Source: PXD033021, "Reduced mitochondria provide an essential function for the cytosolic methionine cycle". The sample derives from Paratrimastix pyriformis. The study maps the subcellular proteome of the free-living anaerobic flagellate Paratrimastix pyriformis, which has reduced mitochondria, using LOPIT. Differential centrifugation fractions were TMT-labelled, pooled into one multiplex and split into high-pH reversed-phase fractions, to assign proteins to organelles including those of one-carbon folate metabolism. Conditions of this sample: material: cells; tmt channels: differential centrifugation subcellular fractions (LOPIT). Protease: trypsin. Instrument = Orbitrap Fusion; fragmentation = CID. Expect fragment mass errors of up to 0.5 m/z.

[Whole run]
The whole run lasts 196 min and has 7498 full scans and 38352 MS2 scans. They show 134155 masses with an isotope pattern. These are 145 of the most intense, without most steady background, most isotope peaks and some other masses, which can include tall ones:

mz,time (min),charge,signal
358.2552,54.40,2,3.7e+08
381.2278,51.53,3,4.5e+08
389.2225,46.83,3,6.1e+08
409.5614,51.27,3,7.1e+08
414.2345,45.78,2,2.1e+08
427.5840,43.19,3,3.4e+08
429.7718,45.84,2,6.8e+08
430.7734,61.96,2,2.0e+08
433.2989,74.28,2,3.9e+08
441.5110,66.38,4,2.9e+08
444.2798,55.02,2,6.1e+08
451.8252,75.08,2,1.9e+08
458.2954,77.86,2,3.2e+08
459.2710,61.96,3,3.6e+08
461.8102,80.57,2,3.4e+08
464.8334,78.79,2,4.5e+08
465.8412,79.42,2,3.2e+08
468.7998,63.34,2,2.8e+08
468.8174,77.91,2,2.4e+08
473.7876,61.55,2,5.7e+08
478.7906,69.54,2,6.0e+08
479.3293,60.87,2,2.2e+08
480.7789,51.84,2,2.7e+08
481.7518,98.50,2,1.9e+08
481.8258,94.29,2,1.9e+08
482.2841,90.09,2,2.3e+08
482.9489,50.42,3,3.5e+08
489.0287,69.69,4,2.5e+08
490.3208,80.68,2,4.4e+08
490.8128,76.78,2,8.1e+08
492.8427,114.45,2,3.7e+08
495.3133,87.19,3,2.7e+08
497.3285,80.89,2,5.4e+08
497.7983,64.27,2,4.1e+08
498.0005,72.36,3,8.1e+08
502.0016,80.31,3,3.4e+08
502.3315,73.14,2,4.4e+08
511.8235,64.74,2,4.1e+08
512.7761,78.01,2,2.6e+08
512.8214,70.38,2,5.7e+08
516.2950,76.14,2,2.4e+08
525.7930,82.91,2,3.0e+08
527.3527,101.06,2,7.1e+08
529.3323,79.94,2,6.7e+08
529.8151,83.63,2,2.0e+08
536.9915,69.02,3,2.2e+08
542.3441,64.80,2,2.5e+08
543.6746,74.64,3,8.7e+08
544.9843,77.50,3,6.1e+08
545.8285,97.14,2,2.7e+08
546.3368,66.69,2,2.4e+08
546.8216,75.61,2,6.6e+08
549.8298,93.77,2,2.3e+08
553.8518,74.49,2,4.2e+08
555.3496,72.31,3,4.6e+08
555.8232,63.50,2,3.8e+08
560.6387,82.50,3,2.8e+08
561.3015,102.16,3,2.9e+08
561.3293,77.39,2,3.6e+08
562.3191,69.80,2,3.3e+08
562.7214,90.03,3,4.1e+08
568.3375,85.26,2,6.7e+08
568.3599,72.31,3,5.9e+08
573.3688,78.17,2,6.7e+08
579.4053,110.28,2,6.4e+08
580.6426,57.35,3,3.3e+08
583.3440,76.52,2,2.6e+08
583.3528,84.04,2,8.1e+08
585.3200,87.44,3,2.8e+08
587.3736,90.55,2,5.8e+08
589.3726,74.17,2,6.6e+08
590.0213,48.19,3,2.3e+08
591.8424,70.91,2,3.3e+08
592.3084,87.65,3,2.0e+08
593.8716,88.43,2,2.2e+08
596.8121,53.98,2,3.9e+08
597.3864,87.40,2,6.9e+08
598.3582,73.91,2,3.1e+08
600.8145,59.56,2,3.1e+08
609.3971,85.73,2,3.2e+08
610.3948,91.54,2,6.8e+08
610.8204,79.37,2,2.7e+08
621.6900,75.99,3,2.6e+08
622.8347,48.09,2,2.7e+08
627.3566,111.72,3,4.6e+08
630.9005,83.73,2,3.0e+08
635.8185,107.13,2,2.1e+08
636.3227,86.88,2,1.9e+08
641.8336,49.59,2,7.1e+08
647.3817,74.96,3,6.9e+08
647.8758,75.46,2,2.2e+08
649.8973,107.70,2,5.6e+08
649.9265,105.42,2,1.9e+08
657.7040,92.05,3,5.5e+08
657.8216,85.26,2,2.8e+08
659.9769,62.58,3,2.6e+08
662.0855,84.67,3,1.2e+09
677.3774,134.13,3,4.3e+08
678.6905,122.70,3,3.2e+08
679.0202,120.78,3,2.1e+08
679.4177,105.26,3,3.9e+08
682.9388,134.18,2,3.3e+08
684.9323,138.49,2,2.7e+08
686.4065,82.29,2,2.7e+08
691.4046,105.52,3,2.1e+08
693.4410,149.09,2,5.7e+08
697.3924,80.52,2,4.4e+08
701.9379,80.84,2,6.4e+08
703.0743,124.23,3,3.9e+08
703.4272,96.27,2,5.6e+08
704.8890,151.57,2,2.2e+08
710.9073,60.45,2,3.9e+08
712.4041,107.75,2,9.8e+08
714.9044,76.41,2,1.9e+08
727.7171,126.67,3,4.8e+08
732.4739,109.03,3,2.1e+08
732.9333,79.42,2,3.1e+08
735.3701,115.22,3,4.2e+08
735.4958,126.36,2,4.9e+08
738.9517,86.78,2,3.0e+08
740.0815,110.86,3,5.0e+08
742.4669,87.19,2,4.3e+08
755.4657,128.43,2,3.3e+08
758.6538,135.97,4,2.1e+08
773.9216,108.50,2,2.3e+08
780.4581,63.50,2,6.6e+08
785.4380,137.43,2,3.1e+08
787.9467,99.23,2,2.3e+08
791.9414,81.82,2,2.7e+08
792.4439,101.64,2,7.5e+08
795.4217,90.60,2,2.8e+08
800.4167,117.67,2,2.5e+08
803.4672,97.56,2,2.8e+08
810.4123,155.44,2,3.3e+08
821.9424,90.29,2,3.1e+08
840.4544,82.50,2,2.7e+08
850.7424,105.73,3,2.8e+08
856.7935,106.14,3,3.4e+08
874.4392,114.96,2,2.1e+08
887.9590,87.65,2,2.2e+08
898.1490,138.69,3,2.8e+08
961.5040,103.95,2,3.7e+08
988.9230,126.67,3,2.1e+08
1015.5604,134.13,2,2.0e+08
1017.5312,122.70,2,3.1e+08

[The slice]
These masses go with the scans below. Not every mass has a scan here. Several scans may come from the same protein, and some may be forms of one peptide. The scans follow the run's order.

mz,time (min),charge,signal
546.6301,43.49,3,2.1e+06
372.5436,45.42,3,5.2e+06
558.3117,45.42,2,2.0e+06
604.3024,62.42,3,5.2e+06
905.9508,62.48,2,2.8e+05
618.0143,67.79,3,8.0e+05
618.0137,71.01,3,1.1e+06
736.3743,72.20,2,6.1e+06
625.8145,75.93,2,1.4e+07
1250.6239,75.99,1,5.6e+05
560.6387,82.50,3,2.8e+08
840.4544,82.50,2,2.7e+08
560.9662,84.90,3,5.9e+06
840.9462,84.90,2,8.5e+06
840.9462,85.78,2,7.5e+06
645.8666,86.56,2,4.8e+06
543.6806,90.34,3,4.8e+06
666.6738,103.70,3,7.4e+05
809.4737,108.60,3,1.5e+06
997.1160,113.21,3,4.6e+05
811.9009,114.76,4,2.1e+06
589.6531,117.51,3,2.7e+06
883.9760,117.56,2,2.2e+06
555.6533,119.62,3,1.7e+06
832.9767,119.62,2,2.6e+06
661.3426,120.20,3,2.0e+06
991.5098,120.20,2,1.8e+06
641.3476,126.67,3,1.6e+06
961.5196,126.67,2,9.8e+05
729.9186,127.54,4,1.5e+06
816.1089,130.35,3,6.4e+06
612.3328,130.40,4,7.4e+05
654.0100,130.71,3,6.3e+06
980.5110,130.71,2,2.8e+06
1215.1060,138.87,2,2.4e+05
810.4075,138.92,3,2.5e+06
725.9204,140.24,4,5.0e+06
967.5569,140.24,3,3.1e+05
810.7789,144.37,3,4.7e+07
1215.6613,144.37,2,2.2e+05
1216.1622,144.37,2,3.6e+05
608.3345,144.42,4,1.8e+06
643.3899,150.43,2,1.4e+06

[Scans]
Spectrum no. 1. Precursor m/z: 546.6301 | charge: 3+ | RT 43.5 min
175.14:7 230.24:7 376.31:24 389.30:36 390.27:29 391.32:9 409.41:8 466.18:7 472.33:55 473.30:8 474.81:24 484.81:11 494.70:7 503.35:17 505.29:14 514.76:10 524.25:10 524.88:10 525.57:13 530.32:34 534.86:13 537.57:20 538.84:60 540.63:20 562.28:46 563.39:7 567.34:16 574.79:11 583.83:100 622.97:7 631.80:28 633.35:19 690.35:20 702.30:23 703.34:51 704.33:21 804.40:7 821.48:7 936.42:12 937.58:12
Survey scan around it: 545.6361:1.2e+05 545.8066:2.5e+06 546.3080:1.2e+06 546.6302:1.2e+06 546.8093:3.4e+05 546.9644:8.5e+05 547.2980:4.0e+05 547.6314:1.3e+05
ID: NK(tmt)PTM(ox)MGAGEK(tmt)
ID confidence: 90%
Competing matches: NK(tmt)PTMM(ox)GAGEK(tmt) - 10%
Localization is not certain.
Matched peaks, assuming the first:
376.31,y1+
409.41,b5++
472.33,b2+
473.30,b2+ iso1
474.81,b6++
484.81,y7++
503.35,b7++
505.29,y2+
538.84,b8++
540.63,precursor-H2O+++
562.28,y3+
563.39,y3+ iso1
567.34,b9++
574.79,y9-H2O++
583.83,y9++
622.97,b10-H2O++
631.80,b10++
633.35,y4+
690.35,y5+
804.40,y6-NH3+
821.48,y6+

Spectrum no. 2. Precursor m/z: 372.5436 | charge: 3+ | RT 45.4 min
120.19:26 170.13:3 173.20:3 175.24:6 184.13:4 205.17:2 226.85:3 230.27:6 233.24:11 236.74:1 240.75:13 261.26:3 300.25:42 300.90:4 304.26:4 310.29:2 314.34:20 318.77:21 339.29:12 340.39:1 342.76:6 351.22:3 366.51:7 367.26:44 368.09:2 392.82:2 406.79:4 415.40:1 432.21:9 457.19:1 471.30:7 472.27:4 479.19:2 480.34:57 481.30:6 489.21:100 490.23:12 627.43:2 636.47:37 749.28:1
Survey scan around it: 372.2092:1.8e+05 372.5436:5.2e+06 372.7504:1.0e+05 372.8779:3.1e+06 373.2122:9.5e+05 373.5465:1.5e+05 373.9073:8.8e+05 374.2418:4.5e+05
ID: (tmt)-HLFGQER
ID confidence: 99%
Matched peaks:
120.19,imm(F)
175.24,y1+
184.13,b1++
240.75,b2++
304.26,y2+
314.34,b3++
318.77,y5++
339.29,a1+
342.76,b4++
367.26,b1+
368.09,b1+ iso1
406.79,b5++
432.21,y3+
480.34,b2+
481.30,b2+ iso1
489.21,y4+
490.23,y4+ iso1
636.47,y5+

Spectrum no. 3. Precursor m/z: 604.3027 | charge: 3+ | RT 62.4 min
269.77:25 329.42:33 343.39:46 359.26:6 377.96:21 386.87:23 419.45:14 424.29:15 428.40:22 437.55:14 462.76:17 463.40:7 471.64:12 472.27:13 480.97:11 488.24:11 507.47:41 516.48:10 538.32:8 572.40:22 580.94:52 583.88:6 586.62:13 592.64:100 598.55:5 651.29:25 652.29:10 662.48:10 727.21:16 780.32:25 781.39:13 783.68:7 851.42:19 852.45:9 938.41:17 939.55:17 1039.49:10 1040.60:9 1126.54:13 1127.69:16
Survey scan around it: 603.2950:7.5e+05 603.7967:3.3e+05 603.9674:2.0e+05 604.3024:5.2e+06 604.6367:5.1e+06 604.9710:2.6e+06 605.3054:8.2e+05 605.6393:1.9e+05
ID: (tmt)-GHNFSTSAEYEIAR
ID confidence: 99%
Matched peaks:
269.77,b3++
343.39,b4++
359.26,y3+
386.87,b5++
424.29,b2+
437.55,b6++
480.97,b7++
488.24,y4+
507.47,b8-H2O++
516.48,b8++
538.32,b3+
580.94,b9++
598.55,precursor-H2O+++
651.29,y5+
652.29,y5+ iso1
662.48,b10++
727.21,b11++
780.32,y6+
781.39,y6+ iso1
783.68,b12++
851.42,y7+
852.45,y7+ iso1
938.41,y8+
1039.49,y9+
1126.54,y10+

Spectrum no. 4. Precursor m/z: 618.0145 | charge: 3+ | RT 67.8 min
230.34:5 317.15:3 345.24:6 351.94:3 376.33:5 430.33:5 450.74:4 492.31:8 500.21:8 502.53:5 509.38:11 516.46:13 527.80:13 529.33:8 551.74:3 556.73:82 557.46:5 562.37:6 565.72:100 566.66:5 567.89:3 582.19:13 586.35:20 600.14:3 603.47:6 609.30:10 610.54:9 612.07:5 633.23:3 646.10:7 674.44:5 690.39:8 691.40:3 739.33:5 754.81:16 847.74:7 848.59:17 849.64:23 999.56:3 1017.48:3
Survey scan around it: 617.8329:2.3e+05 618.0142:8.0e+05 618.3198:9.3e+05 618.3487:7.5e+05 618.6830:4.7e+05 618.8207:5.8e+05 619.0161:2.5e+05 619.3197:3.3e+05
Against scan 1, the neutral mass is about 214.15 Da heavier. The peaks in common include scan 1's y1+, y3+, y4+ and y5+. Shifted by that mass, divided by the ion's charge: that scan's b5++ to 516.46, b6++ to 582.19, b8++ to 646.10.
ID: (tmt)-N(deam)K(tmt)PTMMGAGEK(tmt)
ID confidence: 98%
Matched peaks:
345.24,b1+
351.94,b2++
376.33,y1+
516.46,b5++
562.37,y3+
582.19,b6++
633.23,y4+
646.10,b8++
690.39,y5+
691.40,y5+ iso1
754.81,y10++

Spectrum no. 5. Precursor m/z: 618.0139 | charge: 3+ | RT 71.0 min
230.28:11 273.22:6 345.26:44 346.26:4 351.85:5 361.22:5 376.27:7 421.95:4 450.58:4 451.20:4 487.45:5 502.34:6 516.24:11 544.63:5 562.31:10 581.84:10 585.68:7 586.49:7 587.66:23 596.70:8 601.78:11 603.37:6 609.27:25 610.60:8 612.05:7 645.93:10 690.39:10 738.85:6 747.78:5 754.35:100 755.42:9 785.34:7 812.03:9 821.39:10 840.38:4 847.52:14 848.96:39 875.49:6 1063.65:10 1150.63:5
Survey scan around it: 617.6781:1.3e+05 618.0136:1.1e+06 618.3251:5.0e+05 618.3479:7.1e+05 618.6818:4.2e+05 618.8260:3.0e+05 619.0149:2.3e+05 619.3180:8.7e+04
Same precursor as scan 4, but 3 min later. The peaks in common include scan 4's b2++, b5++, b6++, b8++, y1+, y3+, y5+ and y10++.
ID: (tmt)-N(deam)K(tmt)PTMMGAGEK(tmt)
ID confidence: 99%
Matched peaks:
345.26,b1+
351.85,b2++
376.27,y1+
516.24,b5++
562.31,y3+
581.84,b6++
601.78,b7-NH3++ or b7-H2O++
610.60,b7++
612.05,precursor-H2O+++
645.93,b8++
690.39,y5+
738.85,b10++
754.35,y10++
821.39,y6+
1150.63,y9+

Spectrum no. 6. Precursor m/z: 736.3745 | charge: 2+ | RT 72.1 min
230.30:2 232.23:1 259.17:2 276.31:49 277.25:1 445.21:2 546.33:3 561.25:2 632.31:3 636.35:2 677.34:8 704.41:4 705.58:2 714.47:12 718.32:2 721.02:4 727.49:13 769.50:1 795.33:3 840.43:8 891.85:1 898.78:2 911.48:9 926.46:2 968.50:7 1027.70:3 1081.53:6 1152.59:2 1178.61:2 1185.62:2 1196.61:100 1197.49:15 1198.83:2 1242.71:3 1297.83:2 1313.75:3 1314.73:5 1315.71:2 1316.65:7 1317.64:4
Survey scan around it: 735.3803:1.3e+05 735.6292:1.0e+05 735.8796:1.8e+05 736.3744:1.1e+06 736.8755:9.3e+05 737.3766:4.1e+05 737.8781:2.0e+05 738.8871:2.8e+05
ID: (tmt)-GGTTMYAGIDTR
ID confidence: 99%
Matched peaks:
276.31,y2+
445.21,b3+
546.33,b4+
561.25,y5+
632.31,y6+
677.34,b5+
727.49,precursor-H2O++
795.33,y7+
840.43,b6+
911.48,b7+
926.46,y8+
968.50,b8+
1081.53,b9+
1178.61,b10-H2O+
1196.61,b10+
1197.49,b10+ iso1

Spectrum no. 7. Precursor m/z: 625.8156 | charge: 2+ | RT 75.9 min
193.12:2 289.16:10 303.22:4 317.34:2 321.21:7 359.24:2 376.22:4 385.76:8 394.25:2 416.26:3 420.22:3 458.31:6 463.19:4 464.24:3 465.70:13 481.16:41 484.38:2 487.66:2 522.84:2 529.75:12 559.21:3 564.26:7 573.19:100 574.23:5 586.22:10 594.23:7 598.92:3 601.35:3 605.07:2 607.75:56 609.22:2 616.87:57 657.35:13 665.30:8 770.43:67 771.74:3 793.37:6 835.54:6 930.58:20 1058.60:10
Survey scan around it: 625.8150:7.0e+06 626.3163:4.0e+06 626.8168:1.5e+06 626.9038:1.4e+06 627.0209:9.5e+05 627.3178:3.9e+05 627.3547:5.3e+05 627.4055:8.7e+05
ID: (tmt)-EVQALC(cam)QSS
ID confidence: 99%
Matched peaks:
193.12,y2+
303.22,y3-H2O+
321.21,y3+
359.24,b1+
458.31,b2+
463.19,y4-H2O+
481.16,y4+
586.22,b3+
594.23,y5+
616.87,precursor-H2O++
657.35,b4+
665.30,y6+
770.43,b5+
793.37,y7+
930.58,b6+
1058.60,b7+

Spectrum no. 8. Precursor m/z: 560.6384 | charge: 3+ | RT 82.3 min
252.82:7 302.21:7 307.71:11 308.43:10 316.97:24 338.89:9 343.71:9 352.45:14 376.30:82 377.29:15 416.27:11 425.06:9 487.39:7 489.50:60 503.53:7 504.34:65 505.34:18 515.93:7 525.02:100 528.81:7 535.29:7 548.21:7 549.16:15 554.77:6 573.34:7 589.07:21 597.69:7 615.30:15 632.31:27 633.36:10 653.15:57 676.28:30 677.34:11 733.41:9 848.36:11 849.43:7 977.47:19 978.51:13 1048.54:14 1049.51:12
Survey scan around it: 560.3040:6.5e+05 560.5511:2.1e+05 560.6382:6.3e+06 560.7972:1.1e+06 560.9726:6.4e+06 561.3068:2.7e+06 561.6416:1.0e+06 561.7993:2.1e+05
ID: (tmt)-DAFIGDEAQQK(tmt)
ID confidence: 99%
Matched peaks:
252.82,y2++
316.97,y3++
338.89,b4++
352.45,y4++
376.30,y1+
377.29,y1+ iso1
416.27,b2+
425.06,b6++
487.39,y2-NH3+
489.50,b7++
504.34,y2+
505.34,y2+ iso1
515.93,b8-H2O++
525.02,b8++
535.29,a3+
554.77,precursor-H2O+++
589.07,b9++
615.30,y3-NH3+
632.31,y3+
633.36,y3+ iso1
653.15,b10++
676.28,b4+
677.34,b4+ iso1
733.41,b5+
848.36,b6+
849.43,b6+ iso1
977.47,b7+
978.51,b7+ iso1
1048.54,b8+
1049.51,b8+ iso1

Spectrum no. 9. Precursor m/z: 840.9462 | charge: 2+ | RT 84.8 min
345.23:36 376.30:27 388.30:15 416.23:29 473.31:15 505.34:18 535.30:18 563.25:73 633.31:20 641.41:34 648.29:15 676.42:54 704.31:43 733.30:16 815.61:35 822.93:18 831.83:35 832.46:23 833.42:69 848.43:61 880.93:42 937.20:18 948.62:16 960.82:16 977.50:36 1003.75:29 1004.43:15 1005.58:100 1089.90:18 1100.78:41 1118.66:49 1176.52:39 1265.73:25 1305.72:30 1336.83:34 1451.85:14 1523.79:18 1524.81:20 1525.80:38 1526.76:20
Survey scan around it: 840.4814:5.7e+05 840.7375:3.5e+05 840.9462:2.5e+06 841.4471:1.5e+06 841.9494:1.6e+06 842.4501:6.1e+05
Relative to scan 8, the neutral mass is about 0.98 Da heavier. Recurring here: scan 8's b2+, b4+, b5+, b6+, b7+ and y1+.
ID: (tmt)-DAFIGDEAQQ(deam)K(tmt)
ID confidence: 99%
Matched peaks:
345.23,b1+
376.30,y1+
388.30,a2+
416.23,b2+
505.34,y2+
535.30,a3+
563.25,b3+
633.31,y3+
648.29,a4+
676.42,b4+
704.31,y4+
733.30,b5+
831.83,precursor-H2O++
833.42,y5+
848.43,b6+
948.62,y6+
977.50,b7+
1005.58,y7+
1118.66,y8+
1176.52,b9+
1265.73,y9+
1305.72,b10+
1336.83,y10+

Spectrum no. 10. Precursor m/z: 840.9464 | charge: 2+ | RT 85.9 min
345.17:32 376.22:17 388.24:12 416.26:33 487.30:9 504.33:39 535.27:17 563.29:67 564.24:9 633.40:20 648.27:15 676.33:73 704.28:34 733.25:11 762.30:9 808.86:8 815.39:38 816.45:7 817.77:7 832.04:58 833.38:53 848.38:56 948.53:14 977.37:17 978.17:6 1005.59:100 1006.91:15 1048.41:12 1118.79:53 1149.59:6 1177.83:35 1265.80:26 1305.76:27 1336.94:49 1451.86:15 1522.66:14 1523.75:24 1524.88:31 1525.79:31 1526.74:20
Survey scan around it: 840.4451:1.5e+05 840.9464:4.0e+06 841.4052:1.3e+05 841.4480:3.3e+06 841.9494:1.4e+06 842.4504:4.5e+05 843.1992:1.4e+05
The same precursor as scan 9. A modification may sit on another residue here, which would move the fragments between the two sites. The peaks in common include scan 9's y3+, y4+, y5+, y6+, y7+, y8+, y9+ and y10+.
ID: (tmt)-DAFIGDEAQ(deam)QK(tmt)
ID confidence: 99%
Matched peaks:
345.17,b1+
376.22,y1+
388.24,a2+
416.26,b2+
487.30,y2-NH3+
504.33,y2+
535.27,a3+
563.29,b3+
564.24,b3+ iso1
633.40,y3+
648.27,a4+
676.33,b4+
704.28,y4+
733.25,b5+
832.04,precursor-H2O++
833.38,y5+
848.38,b6+
948.53,y6+
977.37,b7+
978.17,b7+ iso1
1005.59,y7+
1048.41,b8+
1118.79,y8+
1149.59,a9+
1265.80,y9+
1305.76,b10+
1336.94,y10+

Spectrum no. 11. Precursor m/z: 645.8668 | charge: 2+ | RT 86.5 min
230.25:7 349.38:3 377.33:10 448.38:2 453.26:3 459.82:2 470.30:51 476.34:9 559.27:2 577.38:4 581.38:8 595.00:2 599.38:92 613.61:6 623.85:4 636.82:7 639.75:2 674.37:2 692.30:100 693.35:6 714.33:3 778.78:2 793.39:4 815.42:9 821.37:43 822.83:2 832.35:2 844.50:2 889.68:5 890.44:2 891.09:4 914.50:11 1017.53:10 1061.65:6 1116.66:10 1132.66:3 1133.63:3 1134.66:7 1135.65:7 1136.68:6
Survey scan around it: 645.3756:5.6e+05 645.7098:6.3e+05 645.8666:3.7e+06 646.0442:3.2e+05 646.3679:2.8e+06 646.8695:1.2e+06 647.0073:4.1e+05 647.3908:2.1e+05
ID: (tmt)-FVTDEPVVR
ID confidence: 99%
Matched peaks:
377.33,b1+
448.38,a2+
453.26,y4-NH3+
470.30,y4+
476.34,b2+
559.27,b3-H2O+
577.38,b3+
581.38,y5-H2O+
599.38,y5+
636.82,precursor-H2O++
674.37,b4-H2O+
692.30,b4+
693.35,b4+ iso1
714.33,y6+
793.39,a5+
815.42,y7+
821.37,b5+
914.50,y8+
1017.53,b7+
1116.66,b8+

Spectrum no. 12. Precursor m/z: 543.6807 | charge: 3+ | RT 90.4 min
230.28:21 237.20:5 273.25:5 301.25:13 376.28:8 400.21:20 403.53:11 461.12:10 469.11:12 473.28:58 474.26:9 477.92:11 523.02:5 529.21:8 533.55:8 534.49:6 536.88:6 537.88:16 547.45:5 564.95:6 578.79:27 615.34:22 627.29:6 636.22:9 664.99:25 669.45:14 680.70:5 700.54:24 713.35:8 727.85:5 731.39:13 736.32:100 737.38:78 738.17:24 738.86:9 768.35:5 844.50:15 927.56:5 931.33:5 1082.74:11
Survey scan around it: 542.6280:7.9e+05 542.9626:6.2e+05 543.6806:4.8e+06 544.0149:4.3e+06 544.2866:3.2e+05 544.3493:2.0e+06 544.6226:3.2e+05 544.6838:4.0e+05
ID: (tmt)-AVFPSIVGRPK(tmt)
ID confidence: 99%
Matched peaks:
237.20,y2++
273.25,a1+
301.25,b1+
376.28,y1+
400.21,b2+
473.28,y2+
474.26,y2+ iso1
537.88,precursor-H2O+++
547.45,b3+
578.79,b9++
615.34,y9++
664.99,y10++
669.45,y4-NH3+
713.35,b5-H2O+
731.39,b5+
844.50,b6+
1082.74,y8+

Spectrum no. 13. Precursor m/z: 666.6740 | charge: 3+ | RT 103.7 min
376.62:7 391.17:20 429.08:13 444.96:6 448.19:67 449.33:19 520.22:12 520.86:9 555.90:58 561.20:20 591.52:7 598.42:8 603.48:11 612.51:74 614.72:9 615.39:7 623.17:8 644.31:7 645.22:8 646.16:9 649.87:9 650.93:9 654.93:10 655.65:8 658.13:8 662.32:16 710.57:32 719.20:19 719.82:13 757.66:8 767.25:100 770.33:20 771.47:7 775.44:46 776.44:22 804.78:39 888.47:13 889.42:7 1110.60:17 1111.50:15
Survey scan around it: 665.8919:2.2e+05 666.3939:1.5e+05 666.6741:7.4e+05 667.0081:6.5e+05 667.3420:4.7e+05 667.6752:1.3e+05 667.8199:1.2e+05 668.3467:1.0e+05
ID: (tmt)-TYEM(ox)PDGAIITLGSER
ID confidence: 99%
Matched peaks:
391.17,y3+
444.96,y8++
448.19,y4+
449.33,y4+ iso1
520.22,b7++
555.90,b8++
561.20,y5+
603.48,b9-H2O++
612.51,b9++
614.72,y12++
623.17,b3+
644.31,y6-H2O+
645.22,y6-NH3+
662.32,y6+
710.57,b11-H2O++
719.20,b11++
770.33,b4+
771.47,b4+ iso1
775.44,y7+
776.44,y7+ iso1
804.78,b13++
888.47,y8+
889.42,y8+ iso1
1110.60,b8+
1111.50,b8+ iso1

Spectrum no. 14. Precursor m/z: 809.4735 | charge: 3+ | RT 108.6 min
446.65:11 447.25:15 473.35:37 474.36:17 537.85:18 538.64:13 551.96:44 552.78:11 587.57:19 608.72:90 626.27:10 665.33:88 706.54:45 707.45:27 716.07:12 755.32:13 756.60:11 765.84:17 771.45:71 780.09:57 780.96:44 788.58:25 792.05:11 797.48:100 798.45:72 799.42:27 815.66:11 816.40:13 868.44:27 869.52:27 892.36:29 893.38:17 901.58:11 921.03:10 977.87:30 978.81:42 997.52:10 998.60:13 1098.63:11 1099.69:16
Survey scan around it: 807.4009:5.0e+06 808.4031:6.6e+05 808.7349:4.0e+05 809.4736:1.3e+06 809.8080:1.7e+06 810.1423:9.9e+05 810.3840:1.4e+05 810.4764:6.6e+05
ID: (tmt)-VAPEEHPILLTEAPLNPK(tmt)
ID confidence: 99%
Matched peaks:
446.65,b6++
473.35,y2+
551.96,b8++
587.57,y3+
608.72,b9++
626.27,b4+
665.33,b10++
706.54,b11-H2O++
755.32,b5+
780.09,b12++
797.48,y5+
815.66,b13++
868.44,y6+
892.36,b6+
893.38,b6+ iso1
977.87,b16++
997.52,y7+
1098.63,y8+

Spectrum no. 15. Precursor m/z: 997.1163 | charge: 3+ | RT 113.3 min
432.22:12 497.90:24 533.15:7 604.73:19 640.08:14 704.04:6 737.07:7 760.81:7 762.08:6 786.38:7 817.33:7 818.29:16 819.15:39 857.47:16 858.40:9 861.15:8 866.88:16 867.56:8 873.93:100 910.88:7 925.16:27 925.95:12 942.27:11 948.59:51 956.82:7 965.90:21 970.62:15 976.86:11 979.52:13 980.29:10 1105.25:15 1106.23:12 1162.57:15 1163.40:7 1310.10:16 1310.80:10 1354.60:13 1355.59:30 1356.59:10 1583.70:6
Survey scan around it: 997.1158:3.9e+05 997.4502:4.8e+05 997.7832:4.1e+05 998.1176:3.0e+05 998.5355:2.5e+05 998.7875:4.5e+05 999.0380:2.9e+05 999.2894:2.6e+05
ID: (tmt)-SDLLQAHVNAELDGRPFDDC(cam)DEDE
ID confidence: 99%
Matched peaks:
432.22,b2+
497.90,b7++
604.73,b9++
640.08,b10++
737.07,b18+++
760.81,b12++
786.38,b5+
818.29,b13++
857.47,b6+
858.40,b6+ iso1
866.88,b21+++
925.16,b15++
948.59,y16++ or b23+++
1162.57,b19++
1354.60,y11+
1355.59,b22-H2O++ or b22-NH3++

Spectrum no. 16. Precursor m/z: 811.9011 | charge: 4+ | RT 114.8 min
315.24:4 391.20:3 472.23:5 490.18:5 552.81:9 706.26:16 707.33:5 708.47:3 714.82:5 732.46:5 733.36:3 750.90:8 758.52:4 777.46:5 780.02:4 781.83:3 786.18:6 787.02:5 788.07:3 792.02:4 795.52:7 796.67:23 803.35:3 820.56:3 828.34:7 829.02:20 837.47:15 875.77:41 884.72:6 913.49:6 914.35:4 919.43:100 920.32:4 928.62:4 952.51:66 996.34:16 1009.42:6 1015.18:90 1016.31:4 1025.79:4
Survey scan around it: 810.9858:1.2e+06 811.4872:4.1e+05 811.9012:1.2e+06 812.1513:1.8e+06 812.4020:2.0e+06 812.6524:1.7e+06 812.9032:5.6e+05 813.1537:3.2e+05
ID: TTGMVMDSGDGVTHTVPIYEGYNLPHAILR
ID confidence: 90%
Matched peaks:
391.20,b4+
490.18,b5+
706.26,y6+
707.33,y6+ iso1
750.90,y20+++
780.02,y13++
795.52,b16++
837.47,y23+++
875.77,y24+++
919.43,y25+++ or y16-H2O++
928.62,y16++
952.51,y26+++
1015.18,y28+++

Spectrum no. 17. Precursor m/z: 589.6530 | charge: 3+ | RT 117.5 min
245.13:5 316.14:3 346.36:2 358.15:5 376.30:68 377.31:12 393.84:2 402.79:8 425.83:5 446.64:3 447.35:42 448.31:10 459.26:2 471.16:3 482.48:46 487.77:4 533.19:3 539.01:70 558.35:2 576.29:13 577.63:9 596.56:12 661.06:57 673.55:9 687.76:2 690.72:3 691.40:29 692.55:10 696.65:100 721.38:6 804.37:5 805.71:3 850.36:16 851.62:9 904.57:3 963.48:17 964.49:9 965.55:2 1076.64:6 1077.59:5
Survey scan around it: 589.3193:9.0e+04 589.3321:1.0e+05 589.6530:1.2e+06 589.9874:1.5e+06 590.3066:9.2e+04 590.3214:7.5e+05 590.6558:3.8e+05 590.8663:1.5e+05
ID: (tmt)-TAMGMEILDEAK(tmt)
ID confidence: 99%
Matched peaks:
346.36,y4++
376.30,y1+
377.31,y1+ iso1
402.79,y5++
425.83,b6++
447.35,y2+
448.31,y2+ iso1
459.26,y6++
482.48,b7++
533.19,b3+
539.01,b8++
558.35,y3-H2O+
576.29,y3+
596.56,b9++
661.06,b10++
691.40,y4+
692.55,y4+ iso1
696.65,b11++
721.38,b5+
804.37,y5+
850.36,b6+
963.48,b7+
964.49,b7+ iso1
1076.64,b8+
1077.59,b8+ iso1

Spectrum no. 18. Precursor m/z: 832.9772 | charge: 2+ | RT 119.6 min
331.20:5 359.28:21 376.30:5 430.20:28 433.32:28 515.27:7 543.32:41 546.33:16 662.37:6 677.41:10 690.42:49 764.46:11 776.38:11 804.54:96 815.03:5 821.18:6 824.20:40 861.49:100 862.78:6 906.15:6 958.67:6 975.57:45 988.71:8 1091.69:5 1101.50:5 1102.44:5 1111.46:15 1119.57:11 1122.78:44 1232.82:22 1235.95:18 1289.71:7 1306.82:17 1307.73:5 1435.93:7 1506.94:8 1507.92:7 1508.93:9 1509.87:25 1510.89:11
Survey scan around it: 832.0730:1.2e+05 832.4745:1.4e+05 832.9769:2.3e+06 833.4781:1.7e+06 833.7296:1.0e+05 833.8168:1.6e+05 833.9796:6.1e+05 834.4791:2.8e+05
ID: (tmt)-EALFNPSMIGK(tmt)
ID confidence: 99%
Matched peaks:
331.20,a1+
359.28,b1+
376.30,y1+
430.20,b2+
433.32,y2+
515.27,a3+
543.32,b3+
546.33,y3+
662.37,a4+
677.41,y4+
690.42,b4+
764.46,y5+
776.38,a5+
804.54,b5+
824.20,precursor-H2O++
861.49,y6+
958.67,y7-NH3+
975.57,y7+
988.71,b7+
1091.69,a8+
1101.50,b8-H2O+
1102.44,b8-NH3+
1119.57,b8+
1122.78,y8+
1232.82,b9+
1306.82,y10+
1307.73,y10+ iso1

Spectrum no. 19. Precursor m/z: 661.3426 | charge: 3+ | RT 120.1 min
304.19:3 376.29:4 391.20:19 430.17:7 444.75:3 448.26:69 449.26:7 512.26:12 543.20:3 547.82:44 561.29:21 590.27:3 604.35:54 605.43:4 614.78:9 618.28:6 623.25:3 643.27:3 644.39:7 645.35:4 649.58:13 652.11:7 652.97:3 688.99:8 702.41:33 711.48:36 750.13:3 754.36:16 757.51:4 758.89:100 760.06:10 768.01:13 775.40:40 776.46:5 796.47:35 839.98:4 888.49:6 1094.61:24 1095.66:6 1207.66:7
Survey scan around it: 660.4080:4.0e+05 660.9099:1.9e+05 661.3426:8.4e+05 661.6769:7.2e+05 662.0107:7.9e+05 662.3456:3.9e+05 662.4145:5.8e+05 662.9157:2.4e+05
Relative to scan 13, the neutral mass is about 15.99 Da lighter. Recurring here: scan 13's b3+, y3+, y4+, y5+, y7+, y8+, y8++ and y12++. Moved by the same mass, divided by the ion's charge: scan 13's b4+ to 754.36, b7++ to 512.26, b8+ to 1094.61, b8++ to 547.82, b9++ to 604.35.
ID: (tmt)-TYEMPDGAIITLGSER
ID confidence: 99%
Matched peaks:
304.19,y2+
391.20,y3+
430.17,y4-H2O+
444.75,y8++
448.26,y4+
449.26,y4+ iso1
512.26,b7++
543.20,y5-H2O+
547.82,b8++
561.29,y5+
604.35,b9++
614.78,y12++
623.25,b3+
644.39,y6-H2O+
702.41,b11-H2O++
711.48,b11++
754.36,b4+
757.51,y7-H2O+
758.89,b12-H2O++
768.01,b12++
775.40,y7+
776.46,y7+ iso1
796.47,b13++
839.98,b14++
888.49,y8+
1094.61,b8+
1095.66,b8+ iso1
1207.66,b9+

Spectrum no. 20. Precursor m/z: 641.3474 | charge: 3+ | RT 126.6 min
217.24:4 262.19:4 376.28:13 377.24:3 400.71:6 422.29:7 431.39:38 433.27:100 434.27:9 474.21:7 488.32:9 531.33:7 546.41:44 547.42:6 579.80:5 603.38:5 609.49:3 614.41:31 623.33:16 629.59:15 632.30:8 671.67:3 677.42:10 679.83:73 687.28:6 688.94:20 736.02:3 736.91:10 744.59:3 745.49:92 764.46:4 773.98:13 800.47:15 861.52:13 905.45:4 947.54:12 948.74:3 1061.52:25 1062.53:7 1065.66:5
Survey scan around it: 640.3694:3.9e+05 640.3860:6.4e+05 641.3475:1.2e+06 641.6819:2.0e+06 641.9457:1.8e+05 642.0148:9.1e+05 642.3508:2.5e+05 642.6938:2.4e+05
Compared with scan 18, this peptide measures about 257.08 Da heavier. Shared peaks include that scan's y1+, y2+, y3+, y4+, y5+ and y6+. Moved by the same mass: scan 18's b2+ to 687.28 (b4+ here), b3+ to 800.47 (b5+ here), b4+ to 947.54 (b6+ here), b5+ to 1061.52 (b7+ here).
ID: (tmt)-C(cam)PEALFNPSMIGK(tmt)
ID confidence: 99%
Matched peaks:
217.24,y2++
376.28,y1+
377.24,y1+ iso1
422.29,y6-H2O++
431.39,y6++
433.27,y2+
434.27,y2+ iso1
474.21,b6++
488.32,y7++
531.33,b7++
546.41,y3+
547.42,y3+ iso1
579.80,b8++
609.49,y9-H2O++
614.41,b9-H2O++
623.33,b9++
677.42,y4+
679.83,b10-H2O++
687.28,b4+
688.94,b10++
745.49,b11++
764.46,y5+
773.98,b12++
800.47,b5+
861.52,y6+
947.54,b6+
1061.52,b7+
1062.53,b7+ iso1

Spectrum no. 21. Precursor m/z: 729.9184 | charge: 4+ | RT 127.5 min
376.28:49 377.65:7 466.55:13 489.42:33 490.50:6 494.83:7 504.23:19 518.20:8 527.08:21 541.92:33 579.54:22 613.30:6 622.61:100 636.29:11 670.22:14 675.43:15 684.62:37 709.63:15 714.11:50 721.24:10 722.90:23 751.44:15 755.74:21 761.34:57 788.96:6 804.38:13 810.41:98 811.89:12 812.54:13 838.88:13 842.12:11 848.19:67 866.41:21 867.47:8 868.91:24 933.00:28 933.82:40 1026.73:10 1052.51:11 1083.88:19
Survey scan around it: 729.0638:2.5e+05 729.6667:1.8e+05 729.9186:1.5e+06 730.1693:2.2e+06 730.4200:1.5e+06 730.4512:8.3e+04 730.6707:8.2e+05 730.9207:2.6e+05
ID: (tmt)-LK(tmt)YPIEHGIILEWDDM(ox)LK(tmt)
ID confidence: 99%
Matched peaks:
376.28,y1+
489.42,y2+
490.50,y2+ iso1
504.23,b9+++
527.08,y6++
541.92,b10+++
579.54,b11+++
622.61,b12+++
636.29,y3+
684.62,b13+++
722.90,b14+++
751.44,y4+
755.74,b9++
761.34,y10++ or b15+++
810.41,b16+++
811.89,b10++
848.19,b17+++
866.41,y5+
867.47,y5+ iso1
868.91,b11++
933.00,b12++
1052.51,y6+
1083.88,b14++

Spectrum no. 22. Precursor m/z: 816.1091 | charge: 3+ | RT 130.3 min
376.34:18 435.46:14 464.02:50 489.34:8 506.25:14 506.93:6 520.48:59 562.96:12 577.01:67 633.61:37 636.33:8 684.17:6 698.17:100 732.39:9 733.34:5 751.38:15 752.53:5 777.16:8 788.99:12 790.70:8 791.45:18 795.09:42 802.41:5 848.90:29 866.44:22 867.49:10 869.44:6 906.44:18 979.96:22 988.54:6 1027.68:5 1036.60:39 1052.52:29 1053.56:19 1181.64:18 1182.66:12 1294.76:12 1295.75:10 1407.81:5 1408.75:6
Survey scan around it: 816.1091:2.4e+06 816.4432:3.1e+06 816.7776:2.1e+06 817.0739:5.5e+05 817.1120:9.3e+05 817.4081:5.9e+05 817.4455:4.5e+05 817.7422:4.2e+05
Against scan 21, this peptide measures about 470.34 Da lighter. Shared peaks include scan 21's y1+, y2+, y3+, y4+, y5+ and y6+. Moved by the same mass, divided by the ion's charge: that scan's b9++ to 520.48 (b7++ here), b10++ to 577.01 (b8++ here), b11++ to 633.61 (b9++ here), b12++ to 698.17 (b10++ here).
ID: (tmt)-YPIEHGIILEWDDM(ox)LK(tmt)
ID confidence: 99%
Matched peaks:
376.34,y1+
435.46,b5++
464.02,b6++
489.34,y2+
520.48,b7++
577.01,b8++
633.61,b9++
636.33,y3+
698.17,b10++
732.39,b4+
751.38,y4+
752.53,y4+ iso1
848.90,b12++ or y12-H2O++
866.44,y5+
867.49,y5+ iso1
869.44,b5+
906.44,b13++
979.96,b14++
1052.52,y6+
1053.56,y6+ iso1
1181.64,y7+
1182.66,y7+ iso1
1294.76,y8+
1295.75,y8+ iso1
1407.81,y9+

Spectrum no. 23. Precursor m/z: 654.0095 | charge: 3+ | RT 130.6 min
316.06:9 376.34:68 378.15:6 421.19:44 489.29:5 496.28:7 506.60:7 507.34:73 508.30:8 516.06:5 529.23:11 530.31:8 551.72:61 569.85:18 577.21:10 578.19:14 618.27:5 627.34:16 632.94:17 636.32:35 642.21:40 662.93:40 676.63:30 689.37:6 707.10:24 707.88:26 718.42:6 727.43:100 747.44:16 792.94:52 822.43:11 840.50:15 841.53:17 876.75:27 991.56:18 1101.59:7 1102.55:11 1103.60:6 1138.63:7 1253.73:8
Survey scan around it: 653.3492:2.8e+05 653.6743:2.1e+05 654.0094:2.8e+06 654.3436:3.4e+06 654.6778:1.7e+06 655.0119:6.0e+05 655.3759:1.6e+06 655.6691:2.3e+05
ID: (tmt)-LAYVAEDFDAEMK(tmt)
ID confidence: 99%
Matched peaks:
376.34,y1+
489.29,y2-H2O+
496.28,b7++
507.34,y2+
508.30,y2+ iso1
569.85,b8++
577.21,b3+
627.34,b9++
636.32,y3+
662.93,b10++
676.63,b4+
689.37,y4-H2O+
718.42,b11-H2O++
727.43,b11++
747.44,b5+
792.94,b12++
822.43,y5+
876.75,b6+
991.56,b7+
1138.63,b8+
1253.73,b9+

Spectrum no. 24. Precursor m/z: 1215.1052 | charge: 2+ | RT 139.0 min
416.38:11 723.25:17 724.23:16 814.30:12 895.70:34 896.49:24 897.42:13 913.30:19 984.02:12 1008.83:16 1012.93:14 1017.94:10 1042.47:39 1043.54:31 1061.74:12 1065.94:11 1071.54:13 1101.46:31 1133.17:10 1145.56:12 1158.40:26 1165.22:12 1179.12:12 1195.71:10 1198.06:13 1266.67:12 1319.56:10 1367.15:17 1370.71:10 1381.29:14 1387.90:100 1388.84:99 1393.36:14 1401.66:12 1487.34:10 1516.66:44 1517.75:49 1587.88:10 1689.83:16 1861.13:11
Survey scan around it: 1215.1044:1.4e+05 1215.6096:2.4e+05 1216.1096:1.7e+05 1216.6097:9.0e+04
ID: (ac)-SVPATATATAEPSESDIETLIQR
ID confidence: 90%
Matched peaks:
416.38,y3+
723.25,b8-H2O+
814.30,a9+
913.30,b10+
1042.47,b11+
1043.54,b11+ iso1
1101.46,y21++
1370.71,y12-NH3+
1387.90,y12+
1388.84,y12+ iso1
1516.66,y13+
1517.75,y13+ iso1
1587.88,y14+

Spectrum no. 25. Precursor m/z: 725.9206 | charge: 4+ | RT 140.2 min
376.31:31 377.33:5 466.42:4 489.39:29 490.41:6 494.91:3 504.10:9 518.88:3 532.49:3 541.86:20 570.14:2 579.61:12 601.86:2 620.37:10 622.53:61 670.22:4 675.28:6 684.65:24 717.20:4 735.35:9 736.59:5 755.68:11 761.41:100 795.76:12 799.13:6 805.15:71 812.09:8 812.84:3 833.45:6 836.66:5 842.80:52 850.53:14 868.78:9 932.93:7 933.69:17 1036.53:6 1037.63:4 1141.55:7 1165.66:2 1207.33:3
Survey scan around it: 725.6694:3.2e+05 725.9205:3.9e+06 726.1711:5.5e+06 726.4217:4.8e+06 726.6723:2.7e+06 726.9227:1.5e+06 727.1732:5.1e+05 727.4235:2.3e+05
Compared with scan 21, the neutral mass is about 15.99 Da lighter. Recurring here: scan 21's b10++, b10+++, b11++, b11+++, b12+++, b13+++, y1+ and y2+. Shifted by that mass, divided by the ion's charge: that scan's b16+++ to 805.15, b17+++ to 842.80, y3+ to 620.37, y4+ to 735.35, y5+ to 850.53.
ID: (tmt)-LK(tmt)YPIEHGIILEWDDMLK(tmt)
ID confidence: 99%
Matched peaks:
376.31,y1+
377.33,y1+ iso1
489.39,y2+
490.41,y2+ iso1
504.10,b9+++
518.88,y6++
541.86,b10+++
579.61,b11+++
601.86,b6++
620.37,y3+
622.53,b12+++
684.65,b13+++
735.35,y4+
755.68,b9++
761.41,b15+++
805.15,b16+++
812.09,b10++
833.45,y5-NH3+
842.80,b17+++
850.53,y5+
868.78,b11++
1036.53,y6+
1037.63,y6+ iso1
1165.66,y7+

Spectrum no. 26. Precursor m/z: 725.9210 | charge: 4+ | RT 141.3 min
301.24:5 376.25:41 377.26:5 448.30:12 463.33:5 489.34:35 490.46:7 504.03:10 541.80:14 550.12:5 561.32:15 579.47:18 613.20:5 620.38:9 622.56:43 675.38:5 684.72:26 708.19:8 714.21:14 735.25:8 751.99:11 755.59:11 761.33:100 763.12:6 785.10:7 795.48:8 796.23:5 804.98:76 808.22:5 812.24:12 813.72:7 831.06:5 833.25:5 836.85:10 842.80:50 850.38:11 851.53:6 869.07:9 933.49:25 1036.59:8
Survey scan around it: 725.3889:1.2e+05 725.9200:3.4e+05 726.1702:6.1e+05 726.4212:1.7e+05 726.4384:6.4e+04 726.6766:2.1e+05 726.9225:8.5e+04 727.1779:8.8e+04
Same precursor as scan 25. Shared peaks include scan 25's b15+++, b16+++, b17+++, y1+, y2+, y3+, y5+ and y6+.
ID: (tmt)-LK(tmt)YPIEHGIILEWDDMLK(tmt)
ID confidence: 99%
Matched peaks:
376.25,y1+
377.26,y1+ iso1
489.34,y2+
490.46,y2+ iso1
504.03,b9+++
541.80,b10+++
579.47,b11+++
620.38,y3+
622.56,b12+++
684.72,b13+++
755.59,b9++
761.33,b15+++
804.98,b16+++
812.24,b10++
842.80,b17+++
850.38,y5+
851.53,y5+ iso1
933.49,b12++
1036.59,y6+

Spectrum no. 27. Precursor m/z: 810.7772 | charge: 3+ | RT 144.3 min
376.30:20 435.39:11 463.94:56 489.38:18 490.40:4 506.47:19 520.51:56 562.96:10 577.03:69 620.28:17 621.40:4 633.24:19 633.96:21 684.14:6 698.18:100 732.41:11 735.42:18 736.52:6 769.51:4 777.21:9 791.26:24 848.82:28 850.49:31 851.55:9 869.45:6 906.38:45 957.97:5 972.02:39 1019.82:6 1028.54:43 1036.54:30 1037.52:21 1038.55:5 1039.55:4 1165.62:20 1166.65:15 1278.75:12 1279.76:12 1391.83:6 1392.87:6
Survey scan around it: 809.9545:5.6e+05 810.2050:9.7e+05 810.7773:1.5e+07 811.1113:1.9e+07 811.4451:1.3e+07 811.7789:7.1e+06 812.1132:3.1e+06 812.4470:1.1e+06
Against scan 22, the neutral mass is about 16.00 Da lighter. The peaks in common include that scan's b6++, b7++, b8++, b9++, b10++, b13++, y1+ and y2+. Moved by the same mass: that scan's y3+ to 620.28, y4+ to 735.42, y5+ to 850.49, y6+ to 1036.54, y7+ to 1165.62.
ID: (tmt)-YPIEHGIILEWDDMLK(tmt)
ID confidence: 99%
Matched peaks:
376.30,y1+
435.39,b5++
463.94,b6++
489.38,y2+
520.51,b7++
577.03,b8++
620.28,y3+
621.40,y3+ iso1
633.24,b9++
698.18,b10++
732.41,b4+
735.42,y4+
736.52,y4+ iso1
791.26,b11++
848.82,b12++
850.49,y5+
851.55,y5+ iso1
869.45,b5+
906.38,b13++
1019.82,y15++
1036.54,y6+
1037.52,y6+ iso1
1165.62,y7+
1166.65,y7+ iso1
1278.75,y8+
1279.76,y8+ iso1
1391.83,y9+
1392.87,y9+ iso1

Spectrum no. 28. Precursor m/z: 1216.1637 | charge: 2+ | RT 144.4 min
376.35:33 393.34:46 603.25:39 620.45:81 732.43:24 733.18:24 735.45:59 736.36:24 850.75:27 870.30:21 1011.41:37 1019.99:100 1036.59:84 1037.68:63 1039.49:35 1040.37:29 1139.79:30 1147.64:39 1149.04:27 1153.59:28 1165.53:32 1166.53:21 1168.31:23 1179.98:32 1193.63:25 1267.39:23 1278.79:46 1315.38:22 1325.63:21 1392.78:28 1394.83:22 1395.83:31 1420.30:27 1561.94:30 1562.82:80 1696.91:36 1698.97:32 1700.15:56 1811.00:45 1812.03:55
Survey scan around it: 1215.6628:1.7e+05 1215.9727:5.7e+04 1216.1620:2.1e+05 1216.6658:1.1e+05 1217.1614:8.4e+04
ID: (tmt)-YPIEHGIILEWDDMLK(tmt) with an M+1 precursor
ID confidence: 99%
Matched peaks:
376.35,y1+
393.34,b1+
620.45,y3+
732.43,b4+
735.45,y4+
736.36,y4+ iso1
1019.99,y15++
1036.59,y6+
1037.68,y6+ iso1
1039.49,b7+
1040.37,b7+ iso1
1147.64,y7-H2O+
1165.53,y7+
1166.53,y7+ iso1
1278.79,y8+
1394.83,b10+
1561.94,y11+
1562.82,b11-H2O+
1698.97,y12+
1811.00,b13+
1812.03,b13+ iso1

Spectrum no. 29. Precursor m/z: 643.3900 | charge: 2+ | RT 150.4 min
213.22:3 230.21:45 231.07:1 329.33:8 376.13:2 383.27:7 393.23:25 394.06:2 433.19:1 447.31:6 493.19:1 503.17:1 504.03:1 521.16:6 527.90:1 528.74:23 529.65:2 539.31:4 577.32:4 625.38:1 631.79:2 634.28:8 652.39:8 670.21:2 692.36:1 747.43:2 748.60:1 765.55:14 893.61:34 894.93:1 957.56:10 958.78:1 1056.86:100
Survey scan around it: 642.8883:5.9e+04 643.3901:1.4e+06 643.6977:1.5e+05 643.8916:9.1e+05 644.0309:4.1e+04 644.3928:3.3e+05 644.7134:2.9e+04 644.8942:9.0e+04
ID: (tmt)-VPLLLQYPN
ID confidence: 99%
Matched peaks:
213.22,y2-NH3+
230.21,y2+
329.33,b1+
393.23,y3+
394.06,y3+ iso1
521.16,y4+
539.31,b3+
634.28,y5+
652.39,b4+
765.55,b5+
893.61,b6+
957.56,y8+
1056.86,b7+

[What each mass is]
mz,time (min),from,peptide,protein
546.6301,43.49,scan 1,NK(tmt)PTM(ox)MGAGEK(tmt) (site uncertain),Actin 2 (A0ABQ8UGT6)
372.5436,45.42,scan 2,(tmt)-HLFGQER,Ankyrin repeat protein (A0ABQ8UXB8)
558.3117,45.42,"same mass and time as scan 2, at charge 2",(tmt)-HLFGQER,Ankyrin repeat protein (A0ABQ8UXB8)
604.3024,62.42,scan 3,(tmt)-GHNFSTSAEYEIAR,Actin 2 (A0ABQ8UGT6)
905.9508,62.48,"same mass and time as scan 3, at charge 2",(tmt)-GHNFSTSAEYEIAR,Actin 2 (A0ABQ8UGT6)
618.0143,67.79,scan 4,(tmt)-N(deam)K(tmt)PTMMGAGEK(tmt),Actin 2 (A0ABQ8UGT6)
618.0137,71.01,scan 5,(tmt)-N(deam)K(tmt)PTMMGAGEK(tmt),Actin 2 (A0ABQ8UGT6)
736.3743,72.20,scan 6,(tmt)-GGTTMYAGIDTR,Actin 2 (A0ABQ8UGT6)
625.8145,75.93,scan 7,(tmt)-EVQALC(cam)QSS,Actin 2 (A0ABQ8UGT6)
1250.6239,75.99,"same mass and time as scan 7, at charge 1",(tmt)-EVQALC(cam)QSS,Actin 2 (A0ABQ8UGT6)
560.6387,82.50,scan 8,(tmt)-DAFIGDEAQQK(tmt),Actin 2 (A0ABQ8UGT6)
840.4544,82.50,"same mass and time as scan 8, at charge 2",(tmt)-DAFIGDEAQQK(tmt),Actin 2 (A0ABQ8UGT6)
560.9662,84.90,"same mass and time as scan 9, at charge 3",(tmt)-DAFIGDEAQQ(deam)K(tmt),Actin 2 (A0ABQ8UGT6)
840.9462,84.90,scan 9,(tmt)-DAFIGDEAQQ(deam)K(tmt),Actin 2 (A0ABQ8UGT6)
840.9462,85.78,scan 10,(tmt)-DAFIGDEAQ(deam)QK(tmt),Actin 2 (A0ABQ8UGT6)
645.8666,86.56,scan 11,(tmt)-FVTDEPVVR,Ankyrin repeat protein (A0ABQ8UXB8)
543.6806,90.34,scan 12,(tmt)-AVFPSIVGRPK(tmt),Actin 2 (A0ABQ8UGT6)
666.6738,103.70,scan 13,(tmt)-TYEM(ox)PDGAIITLGSER,Actin 2 (A0ABQ8UGT6)
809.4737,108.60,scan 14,(tmt)-VAPEEHPILLTEAPLNPK(tmt),Actin 2 (A0ABQ8UGT6)
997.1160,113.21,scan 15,(tmt)-SDLLQAHVNAELDGRPFDDC(cam)DEDE,Ankyrin repeat protein (A0ABQ8UXB8)
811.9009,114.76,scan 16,TTGMVMDSGDGVTHTVPIYEGYNLPHAILR,Actin 2 (A0ABQ8UGT6)
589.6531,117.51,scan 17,(tmt)-TAMGMEILDEAK(tmt),Ankyrin repeat protein (A0ABQ8UXB8)
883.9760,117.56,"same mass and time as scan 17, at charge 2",(tmt)-TAMGMEILDEAK(tmt),Ankyrin repeat protein (A0ABQ8UXB8)
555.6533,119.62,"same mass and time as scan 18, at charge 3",(tmt)-EALFNPSMIGK(tmt),Actin 2 (A0ABQ8UGT6)
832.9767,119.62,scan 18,(tmt)-EALFNPSMIGK(tmt),Actin 2 (A0ABQ8UGT6)
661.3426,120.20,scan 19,(tmt)-TYEMPDGAIITLGSER,Actin 2 (A0ABQ8UGT6)
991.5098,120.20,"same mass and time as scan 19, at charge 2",(tmt)-TYEMPDGAIITLGSER,Actin 2 (A0ABQ8UGT6)
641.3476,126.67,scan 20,(tmt)-C(cam)PEALFNPSMIGK(tmt),Actin 2 (A0ABQ8UGT6)
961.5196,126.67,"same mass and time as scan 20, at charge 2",(tmt)-C(cam)PEALFNPSMIGK(tmt),Actin 2 (A0ABQ8UGT6)
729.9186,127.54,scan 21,(tmt)-LK(tmt)YPIEHGIILEWDDM(ox)LK(tmt),Actin 2 (A0ABQ8UGT6)
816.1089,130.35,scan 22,(tmt)-YPIEHGIILEWDDM(ox)LK(tmt),Actin 2 (A0ABQ8UGT6)
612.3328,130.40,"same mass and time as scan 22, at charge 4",(tmt)-YPIEHGIILEWDDM(ox)LK(tmt),Actin 2 (A0ABQ8UGT6)
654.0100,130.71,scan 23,(tmt)-LAYVAEDFDAEMK(tmt),Actin 2 (A0ABQ8UGT6)
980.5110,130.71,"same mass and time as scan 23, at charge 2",(tmt)-LAYVAEDFDAEMK(tmt),Actin 2 (A0ABQ8UGT6)
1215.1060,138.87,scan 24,(ac)-SVPATATATAEPSESDIETLIQR,Ankyrin repeat protein (A0ABQ8UXB8)
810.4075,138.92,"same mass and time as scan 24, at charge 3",(ac)-SVPATATATAEPSESDIETLIQR,Ankyrin repeat protein (A0ABQ8UXB8)
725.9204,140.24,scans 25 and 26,(tmt)-LK(tmt)YPIEHGIILEWDDMLK(tmt),Actin 2 (A0ABQ8UGT6)
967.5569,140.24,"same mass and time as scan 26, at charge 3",(tmt)-LK(tmt)YPIEHGIILEWDDMLK(tmt),Actin 2 (A0ABQ8UGT6)
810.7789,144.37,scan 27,(tmt)-YPIEHGIILEWDDMLK(tmt),Actin 2 (A0ABQ8UGT6)
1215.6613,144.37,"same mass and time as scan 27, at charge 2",(tmt)-YPIEHGIILEWDDMLK(tmt),Actin 2 (A0ABQ8UGT6)
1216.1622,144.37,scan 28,(tmt)-YPIEHGIILEWDDMLK(tmt) with an M+1 precursor,Actin 2 (A0ABQ8UGT6)
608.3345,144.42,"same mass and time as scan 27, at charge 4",(tmt)-YPIEHGIILEWDDMLK(tmt),Actin 2 (A0ABQ8UGT6)
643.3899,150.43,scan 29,(tmt)-VPLLLQYPN,Ankyrin repeat protein (A0ABQ8UXB8)

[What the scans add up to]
- Scans 1, 3, 4, 5, 6, 7, 8, 9, 10, 12, 13, 14, 16, 18, 19, 20, 21, 22, 23, 25, 26, 27 and 28: 14 peptides of Actin 2 (PAPYR_5869, A0ABQ8UGT6). These scans cover residues 116-148, 154-171, 183-200, 235-264, 284-297, 303-315, 326-341, 344-356, 388-399 and 403-411 of its 462 residues.
- Scans 2, 11, 15, 17, 24 and 29: 6 peptides of Ankyrin repeat protein (PAPYR_1403, A0ABQ8UXB8). These scans cover residues 2-24, 65-73, 191-197, 228-236, 535-546 and 829-852 of its 852 residues.